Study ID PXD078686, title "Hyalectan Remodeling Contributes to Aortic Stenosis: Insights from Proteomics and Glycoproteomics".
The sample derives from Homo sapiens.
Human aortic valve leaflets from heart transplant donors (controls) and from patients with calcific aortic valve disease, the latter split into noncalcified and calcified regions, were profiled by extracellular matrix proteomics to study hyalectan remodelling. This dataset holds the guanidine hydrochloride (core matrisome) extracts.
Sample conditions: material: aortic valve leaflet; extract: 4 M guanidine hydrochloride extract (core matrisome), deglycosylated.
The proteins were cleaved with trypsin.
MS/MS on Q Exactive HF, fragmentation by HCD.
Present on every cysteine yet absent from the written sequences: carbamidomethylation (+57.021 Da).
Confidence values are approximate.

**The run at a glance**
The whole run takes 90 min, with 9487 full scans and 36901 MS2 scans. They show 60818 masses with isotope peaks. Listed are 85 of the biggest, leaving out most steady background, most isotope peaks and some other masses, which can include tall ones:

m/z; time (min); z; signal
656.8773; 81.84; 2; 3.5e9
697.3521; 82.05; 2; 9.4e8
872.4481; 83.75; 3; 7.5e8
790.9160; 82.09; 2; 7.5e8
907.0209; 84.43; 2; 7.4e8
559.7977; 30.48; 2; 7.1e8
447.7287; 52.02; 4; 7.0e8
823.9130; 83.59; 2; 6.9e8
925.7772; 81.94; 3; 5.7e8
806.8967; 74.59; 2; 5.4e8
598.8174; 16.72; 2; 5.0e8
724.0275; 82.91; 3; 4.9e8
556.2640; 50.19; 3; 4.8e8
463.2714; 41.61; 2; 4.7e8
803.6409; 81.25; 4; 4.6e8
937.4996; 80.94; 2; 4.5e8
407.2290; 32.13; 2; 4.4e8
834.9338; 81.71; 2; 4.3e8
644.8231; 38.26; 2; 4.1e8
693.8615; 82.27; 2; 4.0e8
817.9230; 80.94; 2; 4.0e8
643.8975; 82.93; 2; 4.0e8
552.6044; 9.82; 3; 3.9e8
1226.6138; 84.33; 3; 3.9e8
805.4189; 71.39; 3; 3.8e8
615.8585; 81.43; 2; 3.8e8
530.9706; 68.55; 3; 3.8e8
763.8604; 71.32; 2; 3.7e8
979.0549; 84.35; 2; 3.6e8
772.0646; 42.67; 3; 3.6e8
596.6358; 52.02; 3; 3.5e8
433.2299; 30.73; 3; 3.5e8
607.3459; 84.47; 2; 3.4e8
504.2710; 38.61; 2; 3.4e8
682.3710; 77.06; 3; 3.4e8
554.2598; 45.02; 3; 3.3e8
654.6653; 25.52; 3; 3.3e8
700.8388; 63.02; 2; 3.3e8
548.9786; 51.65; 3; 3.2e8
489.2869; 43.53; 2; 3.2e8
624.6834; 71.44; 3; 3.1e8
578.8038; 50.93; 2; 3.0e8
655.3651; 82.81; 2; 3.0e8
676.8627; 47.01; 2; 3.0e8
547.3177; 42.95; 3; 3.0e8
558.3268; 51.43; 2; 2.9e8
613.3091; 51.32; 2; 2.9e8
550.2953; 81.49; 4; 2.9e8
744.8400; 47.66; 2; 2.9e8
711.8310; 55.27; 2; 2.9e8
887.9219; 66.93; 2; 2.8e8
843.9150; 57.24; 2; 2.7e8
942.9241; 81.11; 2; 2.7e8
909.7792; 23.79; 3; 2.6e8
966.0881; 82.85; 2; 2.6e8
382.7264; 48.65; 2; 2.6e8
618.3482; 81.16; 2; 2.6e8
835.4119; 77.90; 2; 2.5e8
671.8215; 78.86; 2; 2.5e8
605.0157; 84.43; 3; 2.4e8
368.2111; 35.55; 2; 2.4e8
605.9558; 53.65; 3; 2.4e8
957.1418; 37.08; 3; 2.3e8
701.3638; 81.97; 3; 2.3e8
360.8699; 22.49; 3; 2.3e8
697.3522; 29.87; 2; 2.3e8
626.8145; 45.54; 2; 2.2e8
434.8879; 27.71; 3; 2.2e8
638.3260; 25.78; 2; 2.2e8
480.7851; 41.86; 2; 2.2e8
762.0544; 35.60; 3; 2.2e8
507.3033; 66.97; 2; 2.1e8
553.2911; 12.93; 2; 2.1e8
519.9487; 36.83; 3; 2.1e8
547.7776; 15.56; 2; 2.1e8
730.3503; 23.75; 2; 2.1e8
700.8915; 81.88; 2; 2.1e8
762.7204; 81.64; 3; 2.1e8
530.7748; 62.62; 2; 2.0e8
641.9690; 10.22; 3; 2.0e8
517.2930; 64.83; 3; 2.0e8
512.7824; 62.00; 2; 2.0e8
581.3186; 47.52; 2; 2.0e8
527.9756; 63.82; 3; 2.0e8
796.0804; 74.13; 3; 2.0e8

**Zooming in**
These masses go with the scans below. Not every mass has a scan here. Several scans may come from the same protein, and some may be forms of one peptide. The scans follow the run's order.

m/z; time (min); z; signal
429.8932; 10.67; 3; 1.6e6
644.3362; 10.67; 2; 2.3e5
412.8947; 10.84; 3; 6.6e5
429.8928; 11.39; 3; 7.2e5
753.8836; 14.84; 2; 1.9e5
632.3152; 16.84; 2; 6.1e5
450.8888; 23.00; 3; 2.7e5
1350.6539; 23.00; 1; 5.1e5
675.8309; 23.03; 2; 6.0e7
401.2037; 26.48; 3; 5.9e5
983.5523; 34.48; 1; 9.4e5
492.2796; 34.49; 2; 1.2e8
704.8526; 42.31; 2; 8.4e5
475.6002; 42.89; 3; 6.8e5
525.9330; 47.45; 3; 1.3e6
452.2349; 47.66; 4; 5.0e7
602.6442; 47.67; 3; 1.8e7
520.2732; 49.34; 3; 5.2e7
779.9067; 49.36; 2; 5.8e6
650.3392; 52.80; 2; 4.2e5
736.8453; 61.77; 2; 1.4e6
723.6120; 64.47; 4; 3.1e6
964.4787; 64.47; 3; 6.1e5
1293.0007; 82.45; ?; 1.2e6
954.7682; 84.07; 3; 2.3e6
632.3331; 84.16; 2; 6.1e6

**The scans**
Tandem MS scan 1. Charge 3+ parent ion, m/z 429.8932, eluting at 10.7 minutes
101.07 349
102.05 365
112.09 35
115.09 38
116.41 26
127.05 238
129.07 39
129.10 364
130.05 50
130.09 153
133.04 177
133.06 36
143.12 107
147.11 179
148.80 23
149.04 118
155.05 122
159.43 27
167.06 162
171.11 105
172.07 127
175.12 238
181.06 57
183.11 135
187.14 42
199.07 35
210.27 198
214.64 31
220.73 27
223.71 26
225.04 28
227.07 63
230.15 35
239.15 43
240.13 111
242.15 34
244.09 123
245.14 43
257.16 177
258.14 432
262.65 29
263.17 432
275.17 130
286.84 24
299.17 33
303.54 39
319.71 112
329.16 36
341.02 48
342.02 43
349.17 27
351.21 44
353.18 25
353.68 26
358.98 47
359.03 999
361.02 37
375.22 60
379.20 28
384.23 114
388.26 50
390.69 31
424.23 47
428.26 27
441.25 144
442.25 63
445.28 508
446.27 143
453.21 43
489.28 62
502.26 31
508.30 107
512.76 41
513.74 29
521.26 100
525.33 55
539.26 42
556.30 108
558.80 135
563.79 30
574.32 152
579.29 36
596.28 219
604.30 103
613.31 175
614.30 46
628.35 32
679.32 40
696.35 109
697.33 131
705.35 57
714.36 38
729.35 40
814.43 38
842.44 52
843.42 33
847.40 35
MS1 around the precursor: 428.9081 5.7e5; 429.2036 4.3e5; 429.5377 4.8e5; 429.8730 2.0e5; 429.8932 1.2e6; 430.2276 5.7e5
Peak labels: [(101.07, "imm. Q"), (102.05, "imm. E"), (112.09, "imm. R-NH3"), (129.10, "y1-H2O"), (130.09, "y1-NH3"), (147.11, "y1"), (155.05, "b2-NH3"), (172.07, "b2"), (257.16, "a3"), (258.14, "y2-NH3"), (275.17, "y2"), (299.17, "int(GLQ)"), (329.16, "int(RGN(deam))"), (349.17, "b7-NH3++"), (388.26, "y3"), (424.23, "b4-NH3"), (428.26, "y4-NH3"), (441.25, "b4"), (445.28, "y4"), (502.26, "y9++"), (556.30, "y5-H2O"), (558.80, "y10++"), (574.32, "y5"), (596.28, "b6-NH3"), (613.31, "b6"), (696.35, "b7-H2O"), (697.33, "b7-NH3"), (714.36, "b7"), (847.40, "y8")]
Proposed peptides:
- GNLRGN(deam)TEGLQK | 95%
From: Apolipoprotein A-IV (APOA4, P06727)

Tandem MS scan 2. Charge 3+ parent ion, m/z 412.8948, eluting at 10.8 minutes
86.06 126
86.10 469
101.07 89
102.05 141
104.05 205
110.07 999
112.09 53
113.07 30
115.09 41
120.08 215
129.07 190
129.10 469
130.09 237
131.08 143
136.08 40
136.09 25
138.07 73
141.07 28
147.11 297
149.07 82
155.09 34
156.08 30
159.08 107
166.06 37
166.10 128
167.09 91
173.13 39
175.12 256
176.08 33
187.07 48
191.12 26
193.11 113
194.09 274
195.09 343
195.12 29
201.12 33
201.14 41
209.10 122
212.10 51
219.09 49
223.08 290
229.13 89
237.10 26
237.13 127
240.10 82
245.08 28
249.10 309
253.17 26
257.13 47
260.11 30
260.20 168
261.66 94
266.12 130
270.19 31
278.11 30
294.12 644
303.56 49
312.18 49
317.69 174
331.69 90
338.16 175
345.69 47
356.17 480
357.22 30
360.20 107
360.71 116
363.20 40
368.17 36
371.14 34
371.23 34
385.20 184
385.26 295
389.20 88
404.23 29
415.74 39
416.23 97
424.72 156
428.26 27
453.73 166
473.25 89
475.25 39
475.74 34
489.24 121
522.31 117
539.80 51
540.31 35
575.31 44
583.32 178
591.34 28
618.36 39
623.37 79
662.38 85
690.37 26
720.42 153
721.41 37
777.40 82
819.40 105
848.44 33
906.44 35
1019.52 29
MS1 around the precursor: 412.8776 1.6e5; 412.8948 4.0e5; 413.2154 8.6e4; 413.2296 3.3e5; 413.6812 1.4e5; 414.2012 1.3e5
Peak labels: [(86.10, "imm. L/I"), (102.05, "imm. E"), (110.07, "imm. H"), (112.09, "imm. R-NH3"), (129.10, "y1-H2O"), (130.09, "y1-NH3"), (131.08, "a2"), (141.07, "b2-H2O"), (147.11, "y1"), (159.08, "b2"), (195.12, "y3++"), (260.20, "y2"), (331.69, "b6++"), (357.22, "int(SLR)"), (371.23, "y3-H2O"), (424.72, "b8++"), (428.26, "b4"), (489.24, "b9++"), (539.80, "y9++"), (575.31, "y5"), (583.32, "y10++"), (662.38, "b6"), (848.44, "b8")]
Proposed peptides:
- ASLRPHADELK | 98%
From: Apolipoprotein A-IV (APOA4, P06727)

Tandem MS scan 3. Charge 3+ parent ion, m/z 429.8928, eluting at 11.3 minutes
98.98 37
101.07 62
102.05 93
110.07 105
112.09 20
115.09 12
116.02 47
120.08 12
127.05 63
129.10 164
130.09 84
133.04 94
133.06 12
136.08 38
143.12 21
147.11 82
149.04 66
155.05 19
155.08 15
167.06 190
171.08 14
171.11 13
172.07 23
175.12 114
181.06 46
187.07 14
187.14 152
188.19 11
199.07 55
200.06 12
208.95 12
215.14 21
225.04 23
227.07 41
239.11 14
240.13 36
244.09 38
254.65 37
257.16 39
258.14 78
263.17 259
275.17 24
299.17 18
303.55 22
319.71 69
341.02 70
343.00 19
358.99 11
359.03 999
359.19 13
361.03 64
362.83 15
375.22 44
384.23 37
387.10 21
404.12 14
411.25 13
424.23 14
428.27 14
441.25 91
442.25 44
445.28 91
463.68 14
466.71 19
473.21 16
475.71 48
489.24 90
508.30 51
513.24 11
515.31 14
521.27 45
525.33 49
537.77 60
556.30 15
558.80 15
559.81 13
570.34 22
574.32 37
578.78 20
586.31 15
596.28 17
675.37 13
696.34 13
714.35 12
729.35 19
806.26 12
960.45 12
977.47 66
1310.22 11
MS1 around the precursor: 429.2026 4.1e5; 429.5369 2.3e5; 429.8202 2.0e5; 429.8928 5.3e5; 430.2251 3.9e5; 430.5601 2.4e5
Peak labels: [(101.07, "imm. Q"), (102.05, "imm. E"), (112.09, "imm. R-NH3"), (129.10, "y1-H2O"), (130.09, "y1-NH3"), (147.11, "y1"), (155.05, "b2-NH3"), (172.07, "b2"), (257.16, "a3"), (258.14, "y2-NH3"), (275.17, "y2"), (424.23, "b4-NH3"), (441.25, "b4"), (445.28, "y4"), (558.80, "y10++"), (574.32, "y5"), (596.28, "b6-NH3"), (675.37, "y6"), (696.34, "b7-H2O"), (714.35, "b7")]
Proposed peptides:
- GNLRGN(deam)TEGLQK | 40%
- something unlisted | 60%
From: Apolipoprotein A-IV (APOA4, P06727), if the peptide is right

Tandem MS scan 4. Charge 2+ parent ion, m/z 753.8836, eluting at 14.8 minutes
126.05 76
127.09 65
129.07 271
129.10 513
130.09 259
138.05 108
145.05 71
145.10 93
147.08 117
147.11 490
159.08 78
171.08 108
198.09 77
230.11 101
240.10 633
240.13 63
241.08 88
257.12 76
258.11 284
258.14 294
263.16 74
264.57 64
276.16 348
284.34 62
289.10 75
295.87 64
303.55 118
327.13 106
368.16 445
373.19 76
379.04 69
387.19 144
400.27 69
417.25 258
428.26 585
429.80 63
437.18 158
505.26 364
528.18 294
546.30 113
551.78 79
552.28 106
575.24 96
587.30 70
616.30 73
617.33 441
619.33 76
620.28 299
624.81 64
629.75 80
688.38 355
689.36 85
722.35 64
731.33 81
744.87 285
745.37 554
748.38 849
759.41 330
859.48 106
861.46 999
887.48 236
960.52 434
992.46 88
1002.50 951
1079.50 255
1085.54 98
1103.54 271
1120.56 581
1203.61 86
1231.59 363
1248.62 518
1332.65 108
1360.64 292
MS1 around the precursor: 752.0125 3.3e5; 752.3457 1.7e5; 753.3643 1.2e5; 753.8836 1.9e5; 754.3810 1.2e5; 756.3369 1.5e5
Peak labels: [(129.10, "y1-H2O"), (130.09, "y1-NH3"), (147.11, "y1"), (230.11, "int(TQ)"), (258.14, "y2-H2O"), (276.16, "y2"), (387.19, "y3-NH3"), (400.27, "a4"), (428.26, "b4"), (505.26, "y4"), (552.28, "b10++"), (575.24, "int(PYAQD)"), (616.30, "b11++"), (620.28, "y5"), (688.38, "b6"), (731.33, "y6-NH3"), (744.87, "precursor-H2O++"), (745.37, "precursor-NH3++"), (759.41, "b7"), (859.48, "a8"), (887.48, "b8"), (1002.50, "b9"), (1079.50, "y9"), (1085.54, "b10-H2O"), (1103.54, "b10"), (1203.61, "a11"), (1231.59, "b11"), (1332.65, "y12-H2O"), (1360.64, "b12")]
Proposed peptides:
- RSLAPYAQDTQEK | 99%
From: Apolipoprotein A-IV (APOA4, P06727)
Likely interfering peptide: EQQCVIMAENRK, 2+, precursor 753.37. Ions: b2 258.11, y3 417.25, y4 546.30, y5 617.33, y6 748.38, y7 861.46, y8 960.52, y9 1120.56, y10 1248.62

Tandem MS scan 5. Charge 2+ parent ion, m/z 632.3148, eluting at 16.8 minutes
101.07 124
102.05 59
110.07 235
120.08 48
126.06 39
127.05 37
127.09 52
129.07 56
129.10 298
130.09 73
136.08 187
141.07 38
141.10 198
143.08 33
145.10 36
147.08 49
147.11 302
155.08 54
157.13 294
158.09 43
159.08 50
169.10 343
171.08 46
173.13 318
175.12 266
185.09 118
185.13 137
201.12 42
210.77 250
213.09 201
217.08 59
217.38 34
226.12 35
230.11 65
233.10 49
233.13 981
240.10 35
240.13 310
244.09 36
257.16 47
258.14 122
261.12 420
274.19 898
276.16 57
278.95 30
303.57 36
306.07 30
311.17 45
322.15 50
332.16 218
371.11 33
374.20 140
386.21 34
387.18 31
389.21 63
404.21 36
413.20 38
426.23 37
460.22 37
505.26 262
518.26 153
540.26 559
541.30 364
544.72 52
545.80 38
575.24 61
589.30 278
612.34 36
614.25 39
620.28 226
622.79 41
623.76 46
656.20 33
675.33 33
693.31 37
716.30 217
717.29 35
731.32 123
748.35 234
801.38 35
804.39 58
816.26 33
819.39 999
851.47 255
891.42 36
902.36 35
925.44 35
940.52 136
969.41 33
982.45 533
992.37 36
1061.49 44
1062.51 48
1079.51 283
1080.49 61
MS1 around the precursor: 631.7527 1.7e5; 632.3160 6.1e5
Compared with scan 4, this peptide measures about 243.14 Da lighter. Shared peaks include that scan's y1, y2, y4 and y9. Moved by the same mass: scan 4's b4 to 185.13 (b2 here).
Peak labels: [(101.07, "imm. Q"), (102.05, "imm. E"), (129.10, "y1-H2O"), (130.09, "y1-NH3"), (136.08, "imm. Y"), (147.11, "y1"), (157.13, "a2"), (185.13, "b2"), (258.14, "y2-H2O"), (276.16, "y2"), (332.16, "int(APY)"), (386.21, "y3-H2O"), (387.18, "y3-NH3"), (404.21, "y3"), (460.22, "int(PYAQ)"), (505.26, "y4"), (540.26, "y9++"), (575.24, "int(PYAQD)"), (731.32, "y6-NH3"), (748.35, "y6"), (801.38, "y7-H2O"), (819.39, "y7"), (982.45, "y8"), (1061.49, "y9-H2O"), (1079.51, "y9")]
Proposed peptides:
- LAPYAQDTQEK | 99%
From: Apolipoprotein A-IV (APOA4, P06727)

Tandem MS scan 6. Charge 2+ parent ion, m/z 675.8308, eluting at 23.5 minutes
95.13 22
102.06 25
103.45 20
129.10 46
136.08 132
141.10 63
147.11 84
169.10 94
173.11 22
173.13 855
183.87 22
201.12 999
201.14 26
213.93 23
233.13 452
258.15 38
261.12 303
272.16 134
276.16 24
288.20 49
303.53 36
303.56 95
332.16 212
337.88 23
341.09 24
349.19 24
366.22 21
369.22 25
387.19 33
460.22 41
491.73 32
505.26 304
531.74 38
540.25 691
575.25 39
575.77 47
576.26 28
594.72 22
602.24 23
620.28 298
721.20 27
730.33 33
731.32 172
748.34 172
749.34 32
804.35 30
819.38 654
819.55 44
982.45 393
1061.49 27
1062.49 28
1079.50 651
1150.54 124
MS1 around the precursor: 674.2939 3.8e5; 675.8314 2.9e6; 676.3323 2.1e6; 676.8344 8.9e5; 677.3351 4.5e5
Relative to scan 5, this peptide measures about 87.03 Da heavier. The peaks in common include scan 5's y1, y2, y4, y6, y7, y8, y9 and y9++. Moved by the same mass: scan 5's b2 to 272.16 (b3 here).
Peak labels: [(102.06, "imm. E"), (129.10, "y1-H2O"), (136.08, "imm. Y"), (141.10, "int(AP-CO)"), (147.11, "y1"), (169.10, "int(AP)"), (173.13, "a2"), (201.12, "b2"), (233.13, "int(PY-CO)"), (258.15, "y2-H2O"), (261.12, "int(PY)"), (272.16, "b3"), (276.16, "y2"), (332.16, "int(APY)"), (387.19, "y3-NH3"), (460.22, "int(PYAQ)"), (491.73, "y8++"), (505.26, "y4"), (531.74, "y9-NH3++"), (540.25, "y9++"), (575.25, "int(PYAQD)"), (575.77, "y10++"), (620.28, "y5"), (730.33, "y6-H2O"), (731.32, "y6-NH3"), (748.34, "y6"), (819.38, "y7"), (982.45, "y8"), (1061.49, "y9-H2O"), (1062.49, "y9-H2O isotope"), (1079.50, "y9"), (1150.54, "y10")]
Proposed peptides:
- SLAPYAQDTQEK | 99%
From: Apolipoprotein A-IV (APOA4, P06727)

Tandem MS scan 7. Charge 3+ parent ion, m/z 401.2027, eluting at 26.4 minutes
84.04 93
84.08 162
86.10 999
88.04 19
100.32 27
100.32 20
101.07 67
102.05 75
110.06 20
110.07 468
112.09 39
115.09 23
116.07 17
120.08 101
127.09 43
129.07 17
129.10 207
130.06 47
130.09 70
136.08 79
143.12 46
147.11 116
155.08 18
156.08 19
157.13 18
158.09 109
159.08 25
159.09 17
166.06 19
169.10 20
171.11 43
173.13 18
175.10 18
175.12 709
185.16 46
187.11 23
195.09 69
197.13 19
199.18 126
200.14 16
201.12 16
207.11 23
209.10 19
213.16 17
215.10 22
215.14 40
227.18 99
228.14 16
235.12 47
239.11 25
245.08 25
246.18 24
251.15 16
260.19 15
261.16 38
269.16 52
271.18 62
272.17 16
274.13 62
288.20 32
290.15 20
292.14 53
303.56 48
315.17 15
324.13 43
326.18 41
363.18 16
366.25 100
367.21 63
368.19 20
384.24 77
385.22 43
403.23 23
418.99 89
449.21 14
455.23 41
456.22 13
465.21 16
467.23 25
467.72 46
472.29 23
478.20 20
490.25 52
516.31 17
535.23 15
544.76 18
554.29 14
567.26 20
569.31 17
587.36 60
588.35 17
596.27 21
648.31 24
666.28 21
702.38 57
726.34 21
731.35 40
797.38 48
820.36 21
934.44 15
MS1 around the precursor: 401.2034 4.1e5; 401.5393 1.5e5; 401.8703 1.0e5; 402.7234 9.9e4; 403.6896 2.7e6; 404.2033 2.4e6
Peak labels: [(84.04, "imm. E-H2O"), (86.10, "imm. L/I"), (88.04, "imm. D"), (102.05, "imm. E"), (110.07, "imm. H"), (143.12, "a2"), (171.11, "b2"), (251.15, "y2-H2O"), (269.16, "y2"), (292.14, "int(GPH)"), (324.13, "int(EGH)"), (326.18, "y3"), (363.18, "int(GPHA)"), (455.23, "y4"), (467.23, "b10++"), (467.72, "y9++"), (478.20, "int(PHAGD)"), (544.76, "y11++"), (554.29, "y5"), (648.31, "b7"), (726.34, "y7"), (797.38, "y8"), (934.44, "y9")]
Proposed peptides:
- LGPHAGDVEGHL | 95%
From: Apolipoprotein A-IV (APOA4, P06727)

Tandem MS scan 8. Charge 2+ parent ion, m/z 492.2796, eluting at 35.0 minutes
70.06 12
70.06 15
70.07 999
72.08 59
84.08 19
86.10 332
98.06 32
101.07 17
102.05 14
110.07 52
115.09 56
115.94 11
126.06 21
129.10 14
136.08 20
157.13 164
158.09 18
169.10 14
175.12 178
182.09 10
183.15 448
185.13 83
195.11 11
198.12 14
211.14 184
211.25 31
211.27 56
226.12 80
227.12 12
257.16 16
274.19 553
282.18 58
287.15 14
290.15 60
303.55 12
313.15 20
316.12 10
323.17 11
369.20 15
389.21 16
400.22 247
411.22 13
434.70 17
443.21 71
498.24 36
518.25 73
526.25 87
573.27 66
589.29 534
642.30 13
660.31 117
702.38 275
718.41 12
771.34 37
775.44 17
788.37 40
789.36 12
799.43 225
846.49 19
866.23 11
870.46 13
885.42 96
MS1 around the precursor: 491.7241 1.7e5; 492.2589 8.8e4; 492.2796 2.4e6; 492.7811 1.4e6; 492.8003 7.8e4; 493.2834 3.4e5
Peak labels: [(70.07, "imm. P"), (72.08, "imm. V"), (86.10, "imm. L/I"), (102.05, "imm. E"), (157.13, "a2"), (158.09, "y1-NH3"), (169.10, "int(AP)"), (175.12, "y1"), (183.15, "int(PL-CO)"), (185.13, "b2"), (211.14, "int(PL)"), (257.16, "y2-NH3"), (274.19, "y2"), (282.18, "b3"), (389.21, "y3"), (400.22, "y7++"), (411.22, "int(PLAE)"), (518.25, "y4"), (526.25, "int(PLAED)"), (589.29, "y5"), (702.38, "y6"), (799.43, "y7"), (870.46, "y8")]
Proposed peptides:
- LAPLAEDVR | 99%
From: Apolipoprotein A-IV (APOA4, P06727)

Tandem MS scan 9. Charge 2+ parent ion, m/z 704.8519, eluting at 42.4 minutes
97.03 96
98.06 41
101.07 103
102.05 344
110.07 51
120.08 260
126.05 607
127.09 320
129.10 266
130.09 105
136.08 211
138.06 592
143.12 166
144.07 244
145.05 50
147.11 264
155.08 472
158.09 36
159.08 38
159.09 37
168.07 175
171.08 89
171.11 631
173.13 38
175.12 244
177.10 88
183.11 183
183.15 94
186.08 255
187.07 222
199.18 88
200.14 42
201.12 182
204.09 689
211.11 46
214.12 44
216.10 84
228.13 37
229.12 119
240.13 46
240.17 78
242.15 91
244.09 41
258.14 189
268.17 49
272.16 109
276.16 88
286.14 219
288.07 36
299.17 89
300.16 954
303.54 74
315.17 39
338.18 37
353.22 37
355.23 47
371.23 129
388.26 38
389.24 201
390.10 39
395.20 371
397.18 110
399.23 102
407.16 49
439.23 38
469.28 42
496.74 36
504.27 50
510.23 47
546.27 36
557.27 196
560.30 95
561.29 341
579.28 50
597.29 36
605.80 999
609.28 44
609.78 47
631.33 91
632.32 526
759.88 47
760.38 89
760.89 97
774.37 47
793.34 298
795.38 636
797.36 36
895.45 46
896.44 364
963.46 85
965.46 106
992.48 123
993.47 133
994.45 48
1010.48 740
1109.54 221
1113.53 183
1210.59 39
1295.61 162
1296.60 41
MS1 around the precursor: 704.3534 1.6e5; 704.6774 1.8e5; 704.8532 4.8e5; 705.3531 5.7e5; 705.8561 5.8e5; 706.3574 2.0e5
Peak labels: [(102.05, "imm. E"), (129.10, "y1-H2O"), (130.09, "y1-NH3"), (136.08, "imm. Y"), (143.12, "a2"), (147.11, "y1"), (171.11, "b2"), (244.09, "int(AGD)"), (258.14, "y2-H2O"), (272.16, "a3"), (276.16, "y2"), (286.14, "int(GEV)"), (300.16, "b3"), (315.17, "int(VNT)"), (371.23, "y3-H2O"), (389.24, "y3"), (399.23, "b4"), (496.74, "y9-H2O++"), (504.27, "y4"), (546.27, "y10-H2O++"), (561.29, "y5"), (597.29, "b6-NH3"), (632.32, "y6"), (896.44, "y8"), (992.48, "y9-H2O"), (1010.48, "y9"), (1109.54, "y10"), (1295.61, "y12")]
Proposed peptides:
- LGEVNTYAGDLQ(deam)K | 99%
From: Apolipoprotein A-IV (APOA4, P06727)

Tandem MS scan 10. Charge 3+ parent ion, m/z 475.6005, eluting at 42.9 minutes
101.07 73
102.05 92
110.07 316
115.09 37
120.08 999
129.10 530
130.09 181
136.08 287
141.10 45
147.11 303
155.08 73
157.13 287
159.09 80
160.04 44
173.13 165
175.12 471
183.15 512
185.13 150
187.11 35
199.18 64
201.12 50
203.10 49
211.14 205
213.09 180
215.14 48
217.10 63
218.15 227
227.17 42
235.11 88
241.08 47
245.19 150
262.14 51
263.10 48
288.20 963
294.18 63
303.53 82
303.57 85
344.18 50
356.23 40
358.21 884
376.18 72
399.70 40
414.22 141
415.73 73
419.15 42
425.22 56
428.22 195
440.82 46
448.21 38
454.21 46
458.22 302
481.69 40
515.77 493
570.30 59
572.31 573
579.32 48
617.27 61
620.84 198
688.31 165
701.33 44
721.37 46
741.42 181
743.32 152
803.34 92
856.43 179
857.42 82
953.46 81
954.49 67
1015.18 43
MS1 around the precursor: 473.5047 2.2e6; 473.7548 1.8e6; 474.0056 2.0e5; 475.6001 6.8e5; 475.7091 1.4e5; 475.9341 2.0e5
Relative to scan 8, this peptide measures about 441.24 Da heavier. Recurring here: scan 8's b2 and y1. Moved by the same mass, divided by the ion's charge: scan 8's y7++ to 620.84 (y11++ here).
Peak labels: [(102.05, "imm. E"), (157.13, "a2"), (175.12, "y1"), (185.13, "b2"), (288.20, "y2"), (358.21, "y6++"), (414.22, "y11+++"), (415.73, "y7++"), (428.22, "int(DVRG)"), (515.77, "y9++"), (572.31, "y10++"), (620.84, "y11++")]
Proposed peptides:
- LAPLAEDVRGN(deam)LR | 98%
From: Apolipoprotein A-IV (APOA4, P06727)

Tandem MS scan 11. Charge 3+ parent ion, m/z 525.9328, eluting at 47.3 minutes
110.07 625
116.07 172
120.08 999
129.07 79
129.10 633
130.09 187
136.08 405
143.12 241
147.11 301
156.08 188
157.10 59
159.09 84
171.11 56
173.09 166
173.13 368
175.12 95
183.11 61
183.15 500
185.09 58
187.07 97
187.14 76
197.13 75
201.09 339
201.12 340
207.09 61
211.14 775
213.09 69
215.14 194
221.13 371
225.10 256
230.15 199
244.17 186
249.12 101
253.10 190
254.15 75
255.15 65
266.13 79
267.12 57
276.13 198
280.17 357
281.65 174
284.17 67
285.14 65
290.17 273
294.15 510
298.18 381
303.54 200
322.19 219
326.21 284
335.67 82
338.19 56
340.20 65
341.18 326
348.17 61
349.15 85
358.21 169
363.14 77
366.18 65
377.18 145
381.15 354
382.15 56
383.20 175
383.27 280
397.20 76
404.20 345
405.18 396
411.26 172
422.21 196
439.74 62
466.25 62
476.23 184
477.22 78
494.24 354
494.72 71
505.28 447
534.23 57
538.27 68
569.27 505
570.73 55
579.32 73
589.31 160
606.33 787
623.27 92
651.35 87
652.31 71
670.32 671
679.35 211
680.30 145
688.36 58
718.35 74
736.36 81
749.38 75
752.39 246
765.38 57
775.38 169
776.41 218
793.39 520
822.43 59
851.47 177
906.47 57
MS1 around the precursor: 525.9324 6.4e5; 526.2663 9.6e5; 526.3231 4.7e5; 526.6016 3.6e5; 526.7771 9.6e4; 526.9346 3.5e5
Peak labels: [(110.07, "imm. H"), (120.08, "imm. F"), (129.10, "y1-H2O"), (130.09, "y1-NH3"), (147.11, "y1"), (201.12, "a2"), (230.15, "y2-CH4SO"), (285.14, "y4++"), (294.15, "y2"), (335.67, "y5++"), (348.17, "b3-H2O"), (349.15, "b3-NH3"), (358.21, "y3-CH4SO"), (366.18, "b3"), (377.18, "int(TFQ)"), (381.15, "int(N(deam)HQ)"), (383.20, "y6-H2O++"), (397.20, "b7++"), (404.20, "y3-H2O"), (405.18, "y3-NH3"), (422.21, "y3"), (466.25, "a4"), (476.23, "b4-H2O"), (494.24, "b4"), (505.28, "y4-CH4SO"), (569.27, "y4"), (589.31, "b5-H2O"), (606.33, "y5-CH4SO"), (652.31, "y5-H2O"), (670.32, "y5"), (718.35, "b6-H2O"), (736.36, "b6"), (775.38, "b7-H2O"), (793.39, "b7"), (822.43, "y7-H2O"), (906.47, "b8")]
Proposed peptides:
- LN(deam)HQLEGLTFQM(ox)K | 90%
From: Apolipoprotein A-IV (APOA4, P06727)

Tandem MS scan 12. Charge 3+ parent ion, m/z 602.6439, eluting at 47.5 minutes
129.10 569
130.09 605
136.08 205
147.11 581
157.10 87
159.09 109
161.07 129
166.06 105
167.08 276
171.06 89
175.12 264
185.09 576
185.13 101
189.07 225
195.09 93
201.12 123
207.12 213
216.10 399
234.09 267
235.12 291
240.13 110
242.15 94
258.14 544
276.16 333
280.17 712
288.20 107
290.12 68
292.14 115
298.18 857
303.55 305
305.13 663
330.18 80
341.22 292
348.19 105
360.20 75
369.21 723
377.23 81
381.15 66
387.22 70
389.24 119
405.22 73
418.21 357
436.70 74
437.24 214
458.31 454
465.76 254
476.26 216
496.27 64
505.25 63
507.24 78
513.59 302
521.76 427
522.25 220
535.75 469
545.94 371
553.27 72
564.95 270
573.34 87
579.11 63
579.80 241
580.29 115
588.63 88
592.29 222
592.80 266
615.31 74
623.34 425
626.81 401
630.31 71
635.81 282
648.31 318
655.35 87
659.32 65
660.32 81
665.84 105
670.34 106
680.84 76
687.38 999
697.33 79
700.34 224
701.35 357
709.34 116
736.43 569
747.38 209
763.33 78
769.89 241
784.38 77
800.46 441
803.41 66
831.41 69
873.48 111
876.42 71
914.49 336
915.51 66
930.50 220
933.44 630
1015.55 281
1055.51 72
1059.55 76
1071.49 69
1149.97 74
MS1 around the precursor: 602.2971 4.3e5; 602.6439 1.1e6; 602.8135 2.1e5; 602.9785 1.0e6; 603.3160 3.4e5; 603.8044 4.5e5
Against scan 7, the neutral mass is about 604.32 Da heavier. Recurring here: scan 7's b7. Shifted by that mass, divided by the ion's charge: scan 7's y2 to 873.48 (y7 here), y3 to 930.50 (y8 here), y4 to 1059.55 (y9 here), y9++ to 769.89 (y14++ here).
Peak labels: [(129.10, "y1-H2O"), (130.09, "y1-NH3"), (147.11, "y1"), (258.14, "y2-H2O"), (276.16, "y2"), (292.14, "int(GPH)"), (330.18, "int(LSF-H2O)"), (348.19, "int(LSF)"), (360.20, "y6-NH3++"), (377.23, "a4"), (381.15, "int(HAGD)"), (389.24, "y3"), (405.22, "b4"), (437.24, "y7++"), (465.76, "y8++"), (476.26, "b5"), (513.59, "y14+++"), (521.76, "y9-NH3++"), (535.75, "b11++"), (545.94, "y15+++"), (564.95, "y16+++"), (592.29, "b12++"), (592.80, "b12++ isotope"), (623.34, "y5"), (626.81, "b13-H2O++"), (630.31, "b7-H2O"), (635.81, "b13++"), (648.31, "b7"), (665.84, "y12++"), (700.34, "b14-H2O++"), (701.35, "y13++"), (709.34, "b14++"), (736.43, "y6"), (747.38, "b8"), (769.89, "y14++"), (873.48, "y7"), (876.42, "b9"), (930.50, "y8"), (933.44, "b10"), (1059.55, "y9")]
Proposed peptides:
- LGPHAGDVEGHLSFLEK | 99%
From: Apolipoprotein A-IV (APOA4, P06727)

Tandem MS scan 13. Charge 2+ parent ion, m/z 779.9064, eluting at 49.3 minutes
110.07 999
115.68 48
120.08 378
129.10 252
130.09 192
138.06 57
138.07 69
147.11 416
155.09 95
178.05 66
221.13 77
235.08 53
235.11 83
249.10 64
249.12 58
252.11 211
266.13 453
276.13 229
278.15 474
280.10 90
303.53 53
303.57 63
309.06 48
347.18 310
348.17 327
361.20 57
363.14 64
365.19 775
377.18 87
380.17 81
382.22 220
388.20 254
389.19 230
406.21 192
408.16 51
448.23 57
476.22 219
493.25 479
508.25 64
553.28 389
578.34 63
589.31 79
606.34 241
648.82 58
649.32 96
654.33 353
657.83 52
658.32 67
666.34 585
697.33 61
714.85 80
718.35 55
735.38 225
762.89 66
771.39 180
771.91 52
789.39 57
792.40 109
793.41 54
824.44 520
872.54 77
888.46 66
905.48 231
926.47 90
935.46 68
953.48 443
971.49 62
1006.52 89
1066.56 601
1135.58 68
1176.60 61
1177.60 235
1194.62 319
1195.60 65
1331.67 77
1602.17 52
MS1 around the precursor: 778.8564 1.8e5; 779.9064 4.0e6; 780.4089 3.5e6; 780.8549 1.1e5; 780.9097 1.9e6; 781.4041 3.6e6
Peak labels: [(110.07, "imm. H"), (120.08, "imm. F"), (129.10, "y1-H2O"), (130.09, "y1-NH3"), (147.11, "y1"), (221.13, "int(TF-CO)"), (249.12, "int(TF)"), (252.11, "int(NH)"), (266.13, "int(HQ)"), (276.13, "int(FQ)"), (278.15, "y2"), (347.18, "b3-H2O"), (348.17, "b3-NH3"), (365.19, "b3"), (377.18, "int(TFQ)"), (380.17, "int(NHQ)"), (388.20, "y3-H2O"), (389.19, "y3-NH3"), (406.21, "y3"), (476.22, "b4-NH3"), (493.25, "b4"), (508.25, "int(HQLE)"), (553.28, "y4"), (578.34, "a5"), (589.31, "b5-NH3"), (606.34, "b5"), (654.33, "y5"), (657.83, "y11-NH3++"), (666.34, "y11++"), (714.85, "y12-NH3++"), (718.35, "b6-NH3"), (735.38, "b6"), (771.39, "precursor-NH3++"), (792.40, "b7"), (824.44, "y7"), (888.46, "b8-NH3"), (905.48, "b8"), (935.46, "y8-H2O"), (953.48, "y8"), (1006.52, "b9"), (1066.56, "y9"), (1135.58, "b10-H2O"), (1176.60, "y10-H2O"), (1177.60, "y10-NH3"), (1194.62, "y10"), (1331.67, "y11")]
Proposed peptides:
- LNHQLEGLTFQMK | 99%
From: Apolipoprotein A-IV (APOA4, P06727)

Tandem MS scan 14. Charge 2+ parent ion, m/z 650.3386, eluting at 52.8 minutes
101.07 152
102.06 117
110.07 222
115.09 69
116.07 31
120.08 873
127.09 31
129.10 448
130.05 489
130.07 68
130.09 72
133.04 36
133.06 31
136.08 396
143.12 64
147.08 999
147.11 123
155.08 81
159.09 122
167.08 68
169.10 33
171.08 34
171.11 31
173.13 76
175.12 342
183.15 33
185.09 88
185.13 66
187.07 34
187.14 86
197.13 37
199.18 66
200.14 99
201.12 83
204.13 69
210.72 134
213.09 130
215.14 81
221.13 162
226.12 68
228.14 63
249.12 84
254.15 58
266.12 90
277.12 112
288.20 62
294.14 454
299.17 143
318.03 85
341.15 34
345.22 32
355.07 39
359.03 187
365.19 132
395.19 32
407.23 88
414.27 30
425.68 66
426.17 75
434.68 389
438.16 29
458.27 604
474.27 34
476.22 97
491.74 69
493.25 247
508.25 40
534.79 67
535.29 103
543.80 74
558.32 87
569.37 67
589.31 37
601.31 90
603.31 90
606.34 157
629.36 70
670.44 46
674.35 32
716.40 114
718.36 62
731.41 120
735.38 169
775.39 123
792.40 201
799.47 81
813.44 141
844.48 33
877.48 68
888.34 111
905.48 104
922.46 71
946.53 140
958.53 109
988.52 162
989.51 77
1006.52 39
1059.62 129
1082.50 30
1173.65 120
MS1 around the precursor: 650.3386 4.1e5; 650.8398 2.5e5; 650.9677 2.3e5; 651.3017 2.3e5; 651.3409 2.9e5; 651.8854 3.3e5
Against scan 13, the neutral mass is about 259.14 Da lighter. Recurring here: scan 13's b3, b4, b5, b6, b7, b8 and b9. Shifted by that mass: that scan's y3 to 147.08 (y1 here), y4 to 294.14 (y2 here), y5 to 395.19 (y3 here).
Peak labels: [(101.07, "imm. Q"), (102.06, "imm. E"), (110.07, "imm. H"), (120.08, "imm. F"), (130.05, "y1-NH3"), (147.08, "y1"), (200.14, "a2"), (228.14, "b2"), (277.12, "y2-NH3"), (294.14, "y2"), (365.19, "b3"), (395.19, "y3"), (476.22, "b4-NH3"), (493.25, "b4"), (508.25, "int(HQLE)"), (589.31, "b5-NH3"), (606.34, "b5"), (718.36, "b6-NH3"), (735.38, "b6"), (775.39, "b7-NH3"), (792.40, "b7"), (905.48, "b8"), (988.52, "b9-H2O"), (989.51, "b9-NH3"), (1006.52, "b9")]
Proposed peptides:
- LNHQLEGLTFQ | 99%
From: Apolipoprotein A-IV (APOA4, P06727)

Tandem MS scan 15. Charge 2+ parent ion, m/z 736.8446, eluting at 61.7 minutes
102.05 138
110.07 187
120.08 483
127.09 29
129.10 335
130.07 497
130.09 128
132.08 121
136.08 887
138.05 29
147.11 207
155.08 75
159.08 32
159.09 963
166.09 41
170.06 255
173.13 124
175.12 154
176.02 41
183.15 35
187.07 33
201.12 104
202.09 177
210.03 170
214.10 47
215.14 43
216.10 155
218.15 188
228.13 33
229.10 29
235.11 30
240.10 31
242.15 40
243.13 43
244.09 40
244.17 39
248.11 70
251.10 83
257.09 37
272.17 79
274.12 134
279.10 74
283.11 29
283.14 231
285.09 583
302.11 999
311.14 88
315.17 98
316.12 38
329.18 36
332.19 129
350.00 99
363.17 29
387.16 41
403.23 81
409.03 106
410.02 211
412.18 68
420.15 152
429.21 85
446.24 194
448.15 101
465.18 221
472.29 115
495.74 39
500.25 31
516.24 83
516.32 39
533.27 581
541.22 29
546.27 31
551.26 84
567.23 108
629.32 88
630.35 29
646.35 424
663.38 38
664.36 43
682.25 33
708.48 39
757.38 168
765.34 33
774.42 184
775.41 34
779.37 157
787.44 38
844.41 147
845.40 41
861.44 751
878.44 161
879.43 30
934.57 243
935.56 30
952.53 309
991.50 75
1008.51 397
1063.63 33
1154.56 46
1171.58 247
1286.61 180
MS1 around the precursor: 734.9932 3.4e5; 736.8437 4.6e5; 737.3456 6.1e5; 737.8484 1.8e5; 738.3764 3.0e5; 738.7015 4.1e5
Peak labels: [(120.08, "imm. F"), (129.10, "y1-H2O"), (130.09, "y1-NH3"), (136.08, "imm. Y"), (147.11, "y1"), (159.09, "imm. W"), (201.12, "y2-NH3"), (216.10, "int(SQ)"), (218.15, "y2"), (229.10, "int(NN)"), (235.11, "int(FS)"), (242.15, "int(QL)"), (251.10, "int(DY-CO)"), (274.12, "a2"), (279.10, "int(DY)"), (283.14, "int(YF-CO)"), (302.11, "b2"), (311.14, "int(YF)"), (315.17, "y3-NH3"), (329.18, "int(SQL)"), (332.19, "y3"), (363.17, "int(FSQ)"), (387.16, "int(SNNA)"), (429.21, "y4-NH3"), (446.24, "y4"), (465.18, "b3"), (516.24, "y5-NH3"), (533.27, "y5"), (629.32, "y6-NH3"), (646.35, "y6"), (757.38, "y7-NH3"), (774.42, "y7"), (844.41, "y8-NH3"), (861.44, "y8"), (1008.51, "y9"), (1171.58, "y10"), (1286.61, "y11")]
Proposed peptides:
- WDYFSQLSNNAK | 99%
From: Apolipoprotein A-IV (APOA4, P06727)

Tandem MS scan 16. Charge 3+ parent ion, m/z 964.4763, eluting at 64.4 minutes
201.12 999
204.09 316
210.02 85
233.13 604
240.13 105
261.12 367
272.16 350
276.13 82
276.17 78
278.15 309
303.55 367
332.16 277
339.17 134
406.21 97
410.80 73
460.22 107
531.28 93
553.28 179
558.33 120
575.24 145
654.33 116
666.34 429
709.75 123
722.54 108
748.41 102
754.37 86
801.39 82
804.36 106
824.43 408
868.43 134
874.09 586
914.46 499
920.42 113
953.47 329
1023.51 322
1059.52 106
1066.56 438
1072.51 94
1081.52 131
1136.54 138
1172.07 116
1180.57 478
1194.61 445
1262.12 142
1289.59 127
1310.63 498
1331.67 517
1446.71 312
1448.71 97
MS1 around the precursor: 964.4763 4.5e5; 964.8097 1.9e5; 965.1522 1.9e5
Relative to scan 13, this peptide measures about 1332.61 Da heavier. Shared peaks include scan 13's y4, y5, y7, y8, y9, y10, y11 and y11++.
Peak labels: [(201.12, "b2"), (261.12, "y2-NH3"), (272.16, "b3"), (276.13, "int(FQ)"), (278.15, "y2"), (332.16, "int(APY)"), (406.21, "y3"), (460.22, "int(PYAQ)"), (553.28, "y4"), (575.24, "int(PYAQD)"), (654.33, "y5"), (666.34, "y11++"), (824.43, "y7"), (874.09, "y22+++"), (953.47, "y8"), (1023.51, "y17++"), (1066.56, "y9"), (1072.51, "y18-NH3++"), (1136.54, "y19-NH3++"), (1172.07, "y20-NH3++"), (1180.57, "y20++"), (1194.61, "y10"), (1262.12, "y21++"), (1310.63, "y22++"), (1331.67, "y11"), (1446.71, "y12")]
Proposed peptides:
- SLAPYAQDTQEKLN(deam)HQLEGLTFQMK | 90%
- SLAPYAQDTQ(deam)EKLNHQLEGLTFQMK | 5%
These differ only in where the modification sits.
From: Apolipoprotein A-IV (APOA4, P06727)

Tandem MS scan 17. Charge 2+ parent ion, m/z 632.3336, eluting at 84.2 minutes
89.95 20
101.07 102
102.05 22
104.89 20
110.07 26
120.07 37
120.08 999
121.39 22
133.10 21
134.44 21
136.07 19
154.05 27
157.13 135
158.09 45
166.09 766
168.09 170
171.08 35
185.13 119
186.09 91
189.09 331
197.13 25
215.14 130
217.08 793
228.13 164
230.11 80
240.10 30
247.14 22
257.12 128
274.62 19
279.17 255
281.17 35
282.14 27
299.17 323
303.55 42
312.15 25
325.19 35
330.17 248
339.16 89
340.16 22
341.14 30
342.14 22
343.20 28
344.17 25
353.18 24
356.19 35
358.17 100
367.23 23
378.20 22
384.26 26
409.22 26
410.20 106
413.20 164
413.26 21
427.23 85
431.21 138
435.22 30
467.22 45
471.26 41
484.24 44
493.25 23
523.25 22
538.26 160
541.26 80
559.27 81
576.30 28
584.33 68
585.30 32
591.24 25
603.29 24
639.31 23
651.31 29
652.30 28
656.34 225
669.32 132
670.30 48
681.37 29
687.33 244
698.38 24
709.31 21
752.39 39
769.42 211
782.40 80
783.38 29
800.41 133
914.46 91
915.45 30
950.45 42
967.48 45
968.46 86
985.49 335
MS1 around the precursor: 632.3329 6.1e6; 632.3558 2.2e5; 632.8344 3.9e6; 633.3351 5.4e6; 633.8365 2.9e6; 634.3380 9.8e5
Peak labels: [(101.07, "imm. Q"), (102.05, "imm. E"), (120.08, "imm. F"), (157.13, "int(AL-CO)"), (158.09, "int(NA-CO)"), (166.09, "y1"), (185.13, "int(AL)"), (186.09, "int(NA)"), (189.09, "a2"), (197.13, "int(LT-H2O)"), (215.14, "int(LT)"), (217.08, "b2"), (228.13, "int(LN)"), (230.11, "int(TQ)"), (257.12, "int(QQ)"), (279.17, "y2"), (299.17, "int(LNA)"), (312.15, "b3-H2O"), (325.19, "int(LTQ-H2O)"), (330.17, "b3"), (340.16, "int(TQQ-H2O)"), (343.20, "int(LTQ)"), (356.19, "int(QLN)"), (358.17, "int(TQQ)"), (413.20, "b4-H2O"), (427.23, "int(QLNA)"), (431.21, "b4"), (471.26, "int(LTQQ)"), (541.26, "b5-H2O"), (559.27, "b5"), (669.32, "b6-H2O"), (670.30, "b6-NH3"), (687.33, "b6"), (782.40, "b7-H2O"), (783.38, "b7-NH3"), (800.41, "b7"), (914.46, "b8"), (967.48, "b9-H2O"), (968.46, "b9-NH3"), (985.49, "b9")]
Proposed peptides:
- SELTQQLNALF | 99%
From: Apolipoprotein A-IV (APOA4, P06727)

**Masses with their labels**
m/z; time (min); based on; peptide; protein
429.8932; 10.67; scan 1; GNLRGN(deam)TEGLQK; APOA4
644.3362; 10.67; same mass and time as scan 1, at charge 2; GNLRGN(deam)TEGLQK; APOA4
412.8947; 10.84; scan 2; ASLRPHADELK; APOA4
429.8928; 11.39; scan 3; GNLRGN(deam)TEGLQK (only a guess); APOA4, if the peptide is right
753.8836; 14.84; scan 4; RSLAPYAQDTQEK; APOA4
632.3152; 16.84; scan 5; LAPYAQDTQEK; APOA4
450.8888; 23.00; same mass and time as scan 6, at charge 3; SLAPYAQDTQEK; APOA4
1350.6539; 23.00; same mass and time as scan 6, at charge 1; SLAPYAQDTQEK; APOA4
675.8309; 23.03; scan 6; SLAPYAQDTQEK; APOA4
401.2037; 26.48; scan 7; LGPHAGDVEGHL; APOA4
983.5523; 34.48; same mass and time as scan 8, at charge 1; LAPLAEDVR; APOA4
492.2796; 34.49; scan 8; LAPLAEDVR; APOA4
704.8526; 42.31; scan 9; LGEVNTYAGDLQ(deam)K; APOA4
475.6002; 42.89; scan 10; LAPLAEDVRGN(deam)LR; APOA4
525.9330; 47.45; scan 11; LN(deam)HQLEGLTFQM(ox)K; APOA4
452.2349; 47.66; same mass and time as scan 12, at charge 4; LGPHAGDVEGHLSFLEK; APOA4
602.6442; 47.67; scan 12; LGPHAGDVEGHLSFLEK; APOA4
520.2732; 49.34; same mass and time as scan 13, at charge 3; LNHQLEGLTFQMK; APOA4
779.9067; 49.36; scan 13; LNHQLEGLTFQMK; APOA4
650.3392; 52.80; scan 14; LNHQLEGLTFQ; APOA4
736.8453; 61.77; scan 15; WDYFSQLSNNAK; APOA4
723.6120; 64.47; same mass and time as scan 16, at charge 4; SLAPYAQDTQEKLN(deam)HQLEGLTFQMK (site uncertain); APOA4
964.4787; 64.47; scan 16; SLAPYAQDTQEKLN(deam)HQLEGLTFQMK (site uncertain); APOA4
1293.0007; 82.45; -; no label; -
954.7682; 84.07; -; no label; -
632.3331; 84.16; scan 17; SELTQQLNALF; APOA4

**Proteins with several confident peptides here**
- Scans 1, 2, 4, 5, 6, 7, 8, 9, 10, 11, 12, 13, 14, 15, 16 and 17: 15 peptides of Apolipoprotein A-IV (APOA4, P06727). These scans cover residues 32-43, 52-62, 66-78, 177-187, 221-246, 267-287 and 329-345 of its 396 residues. Scan 3 may belong here too.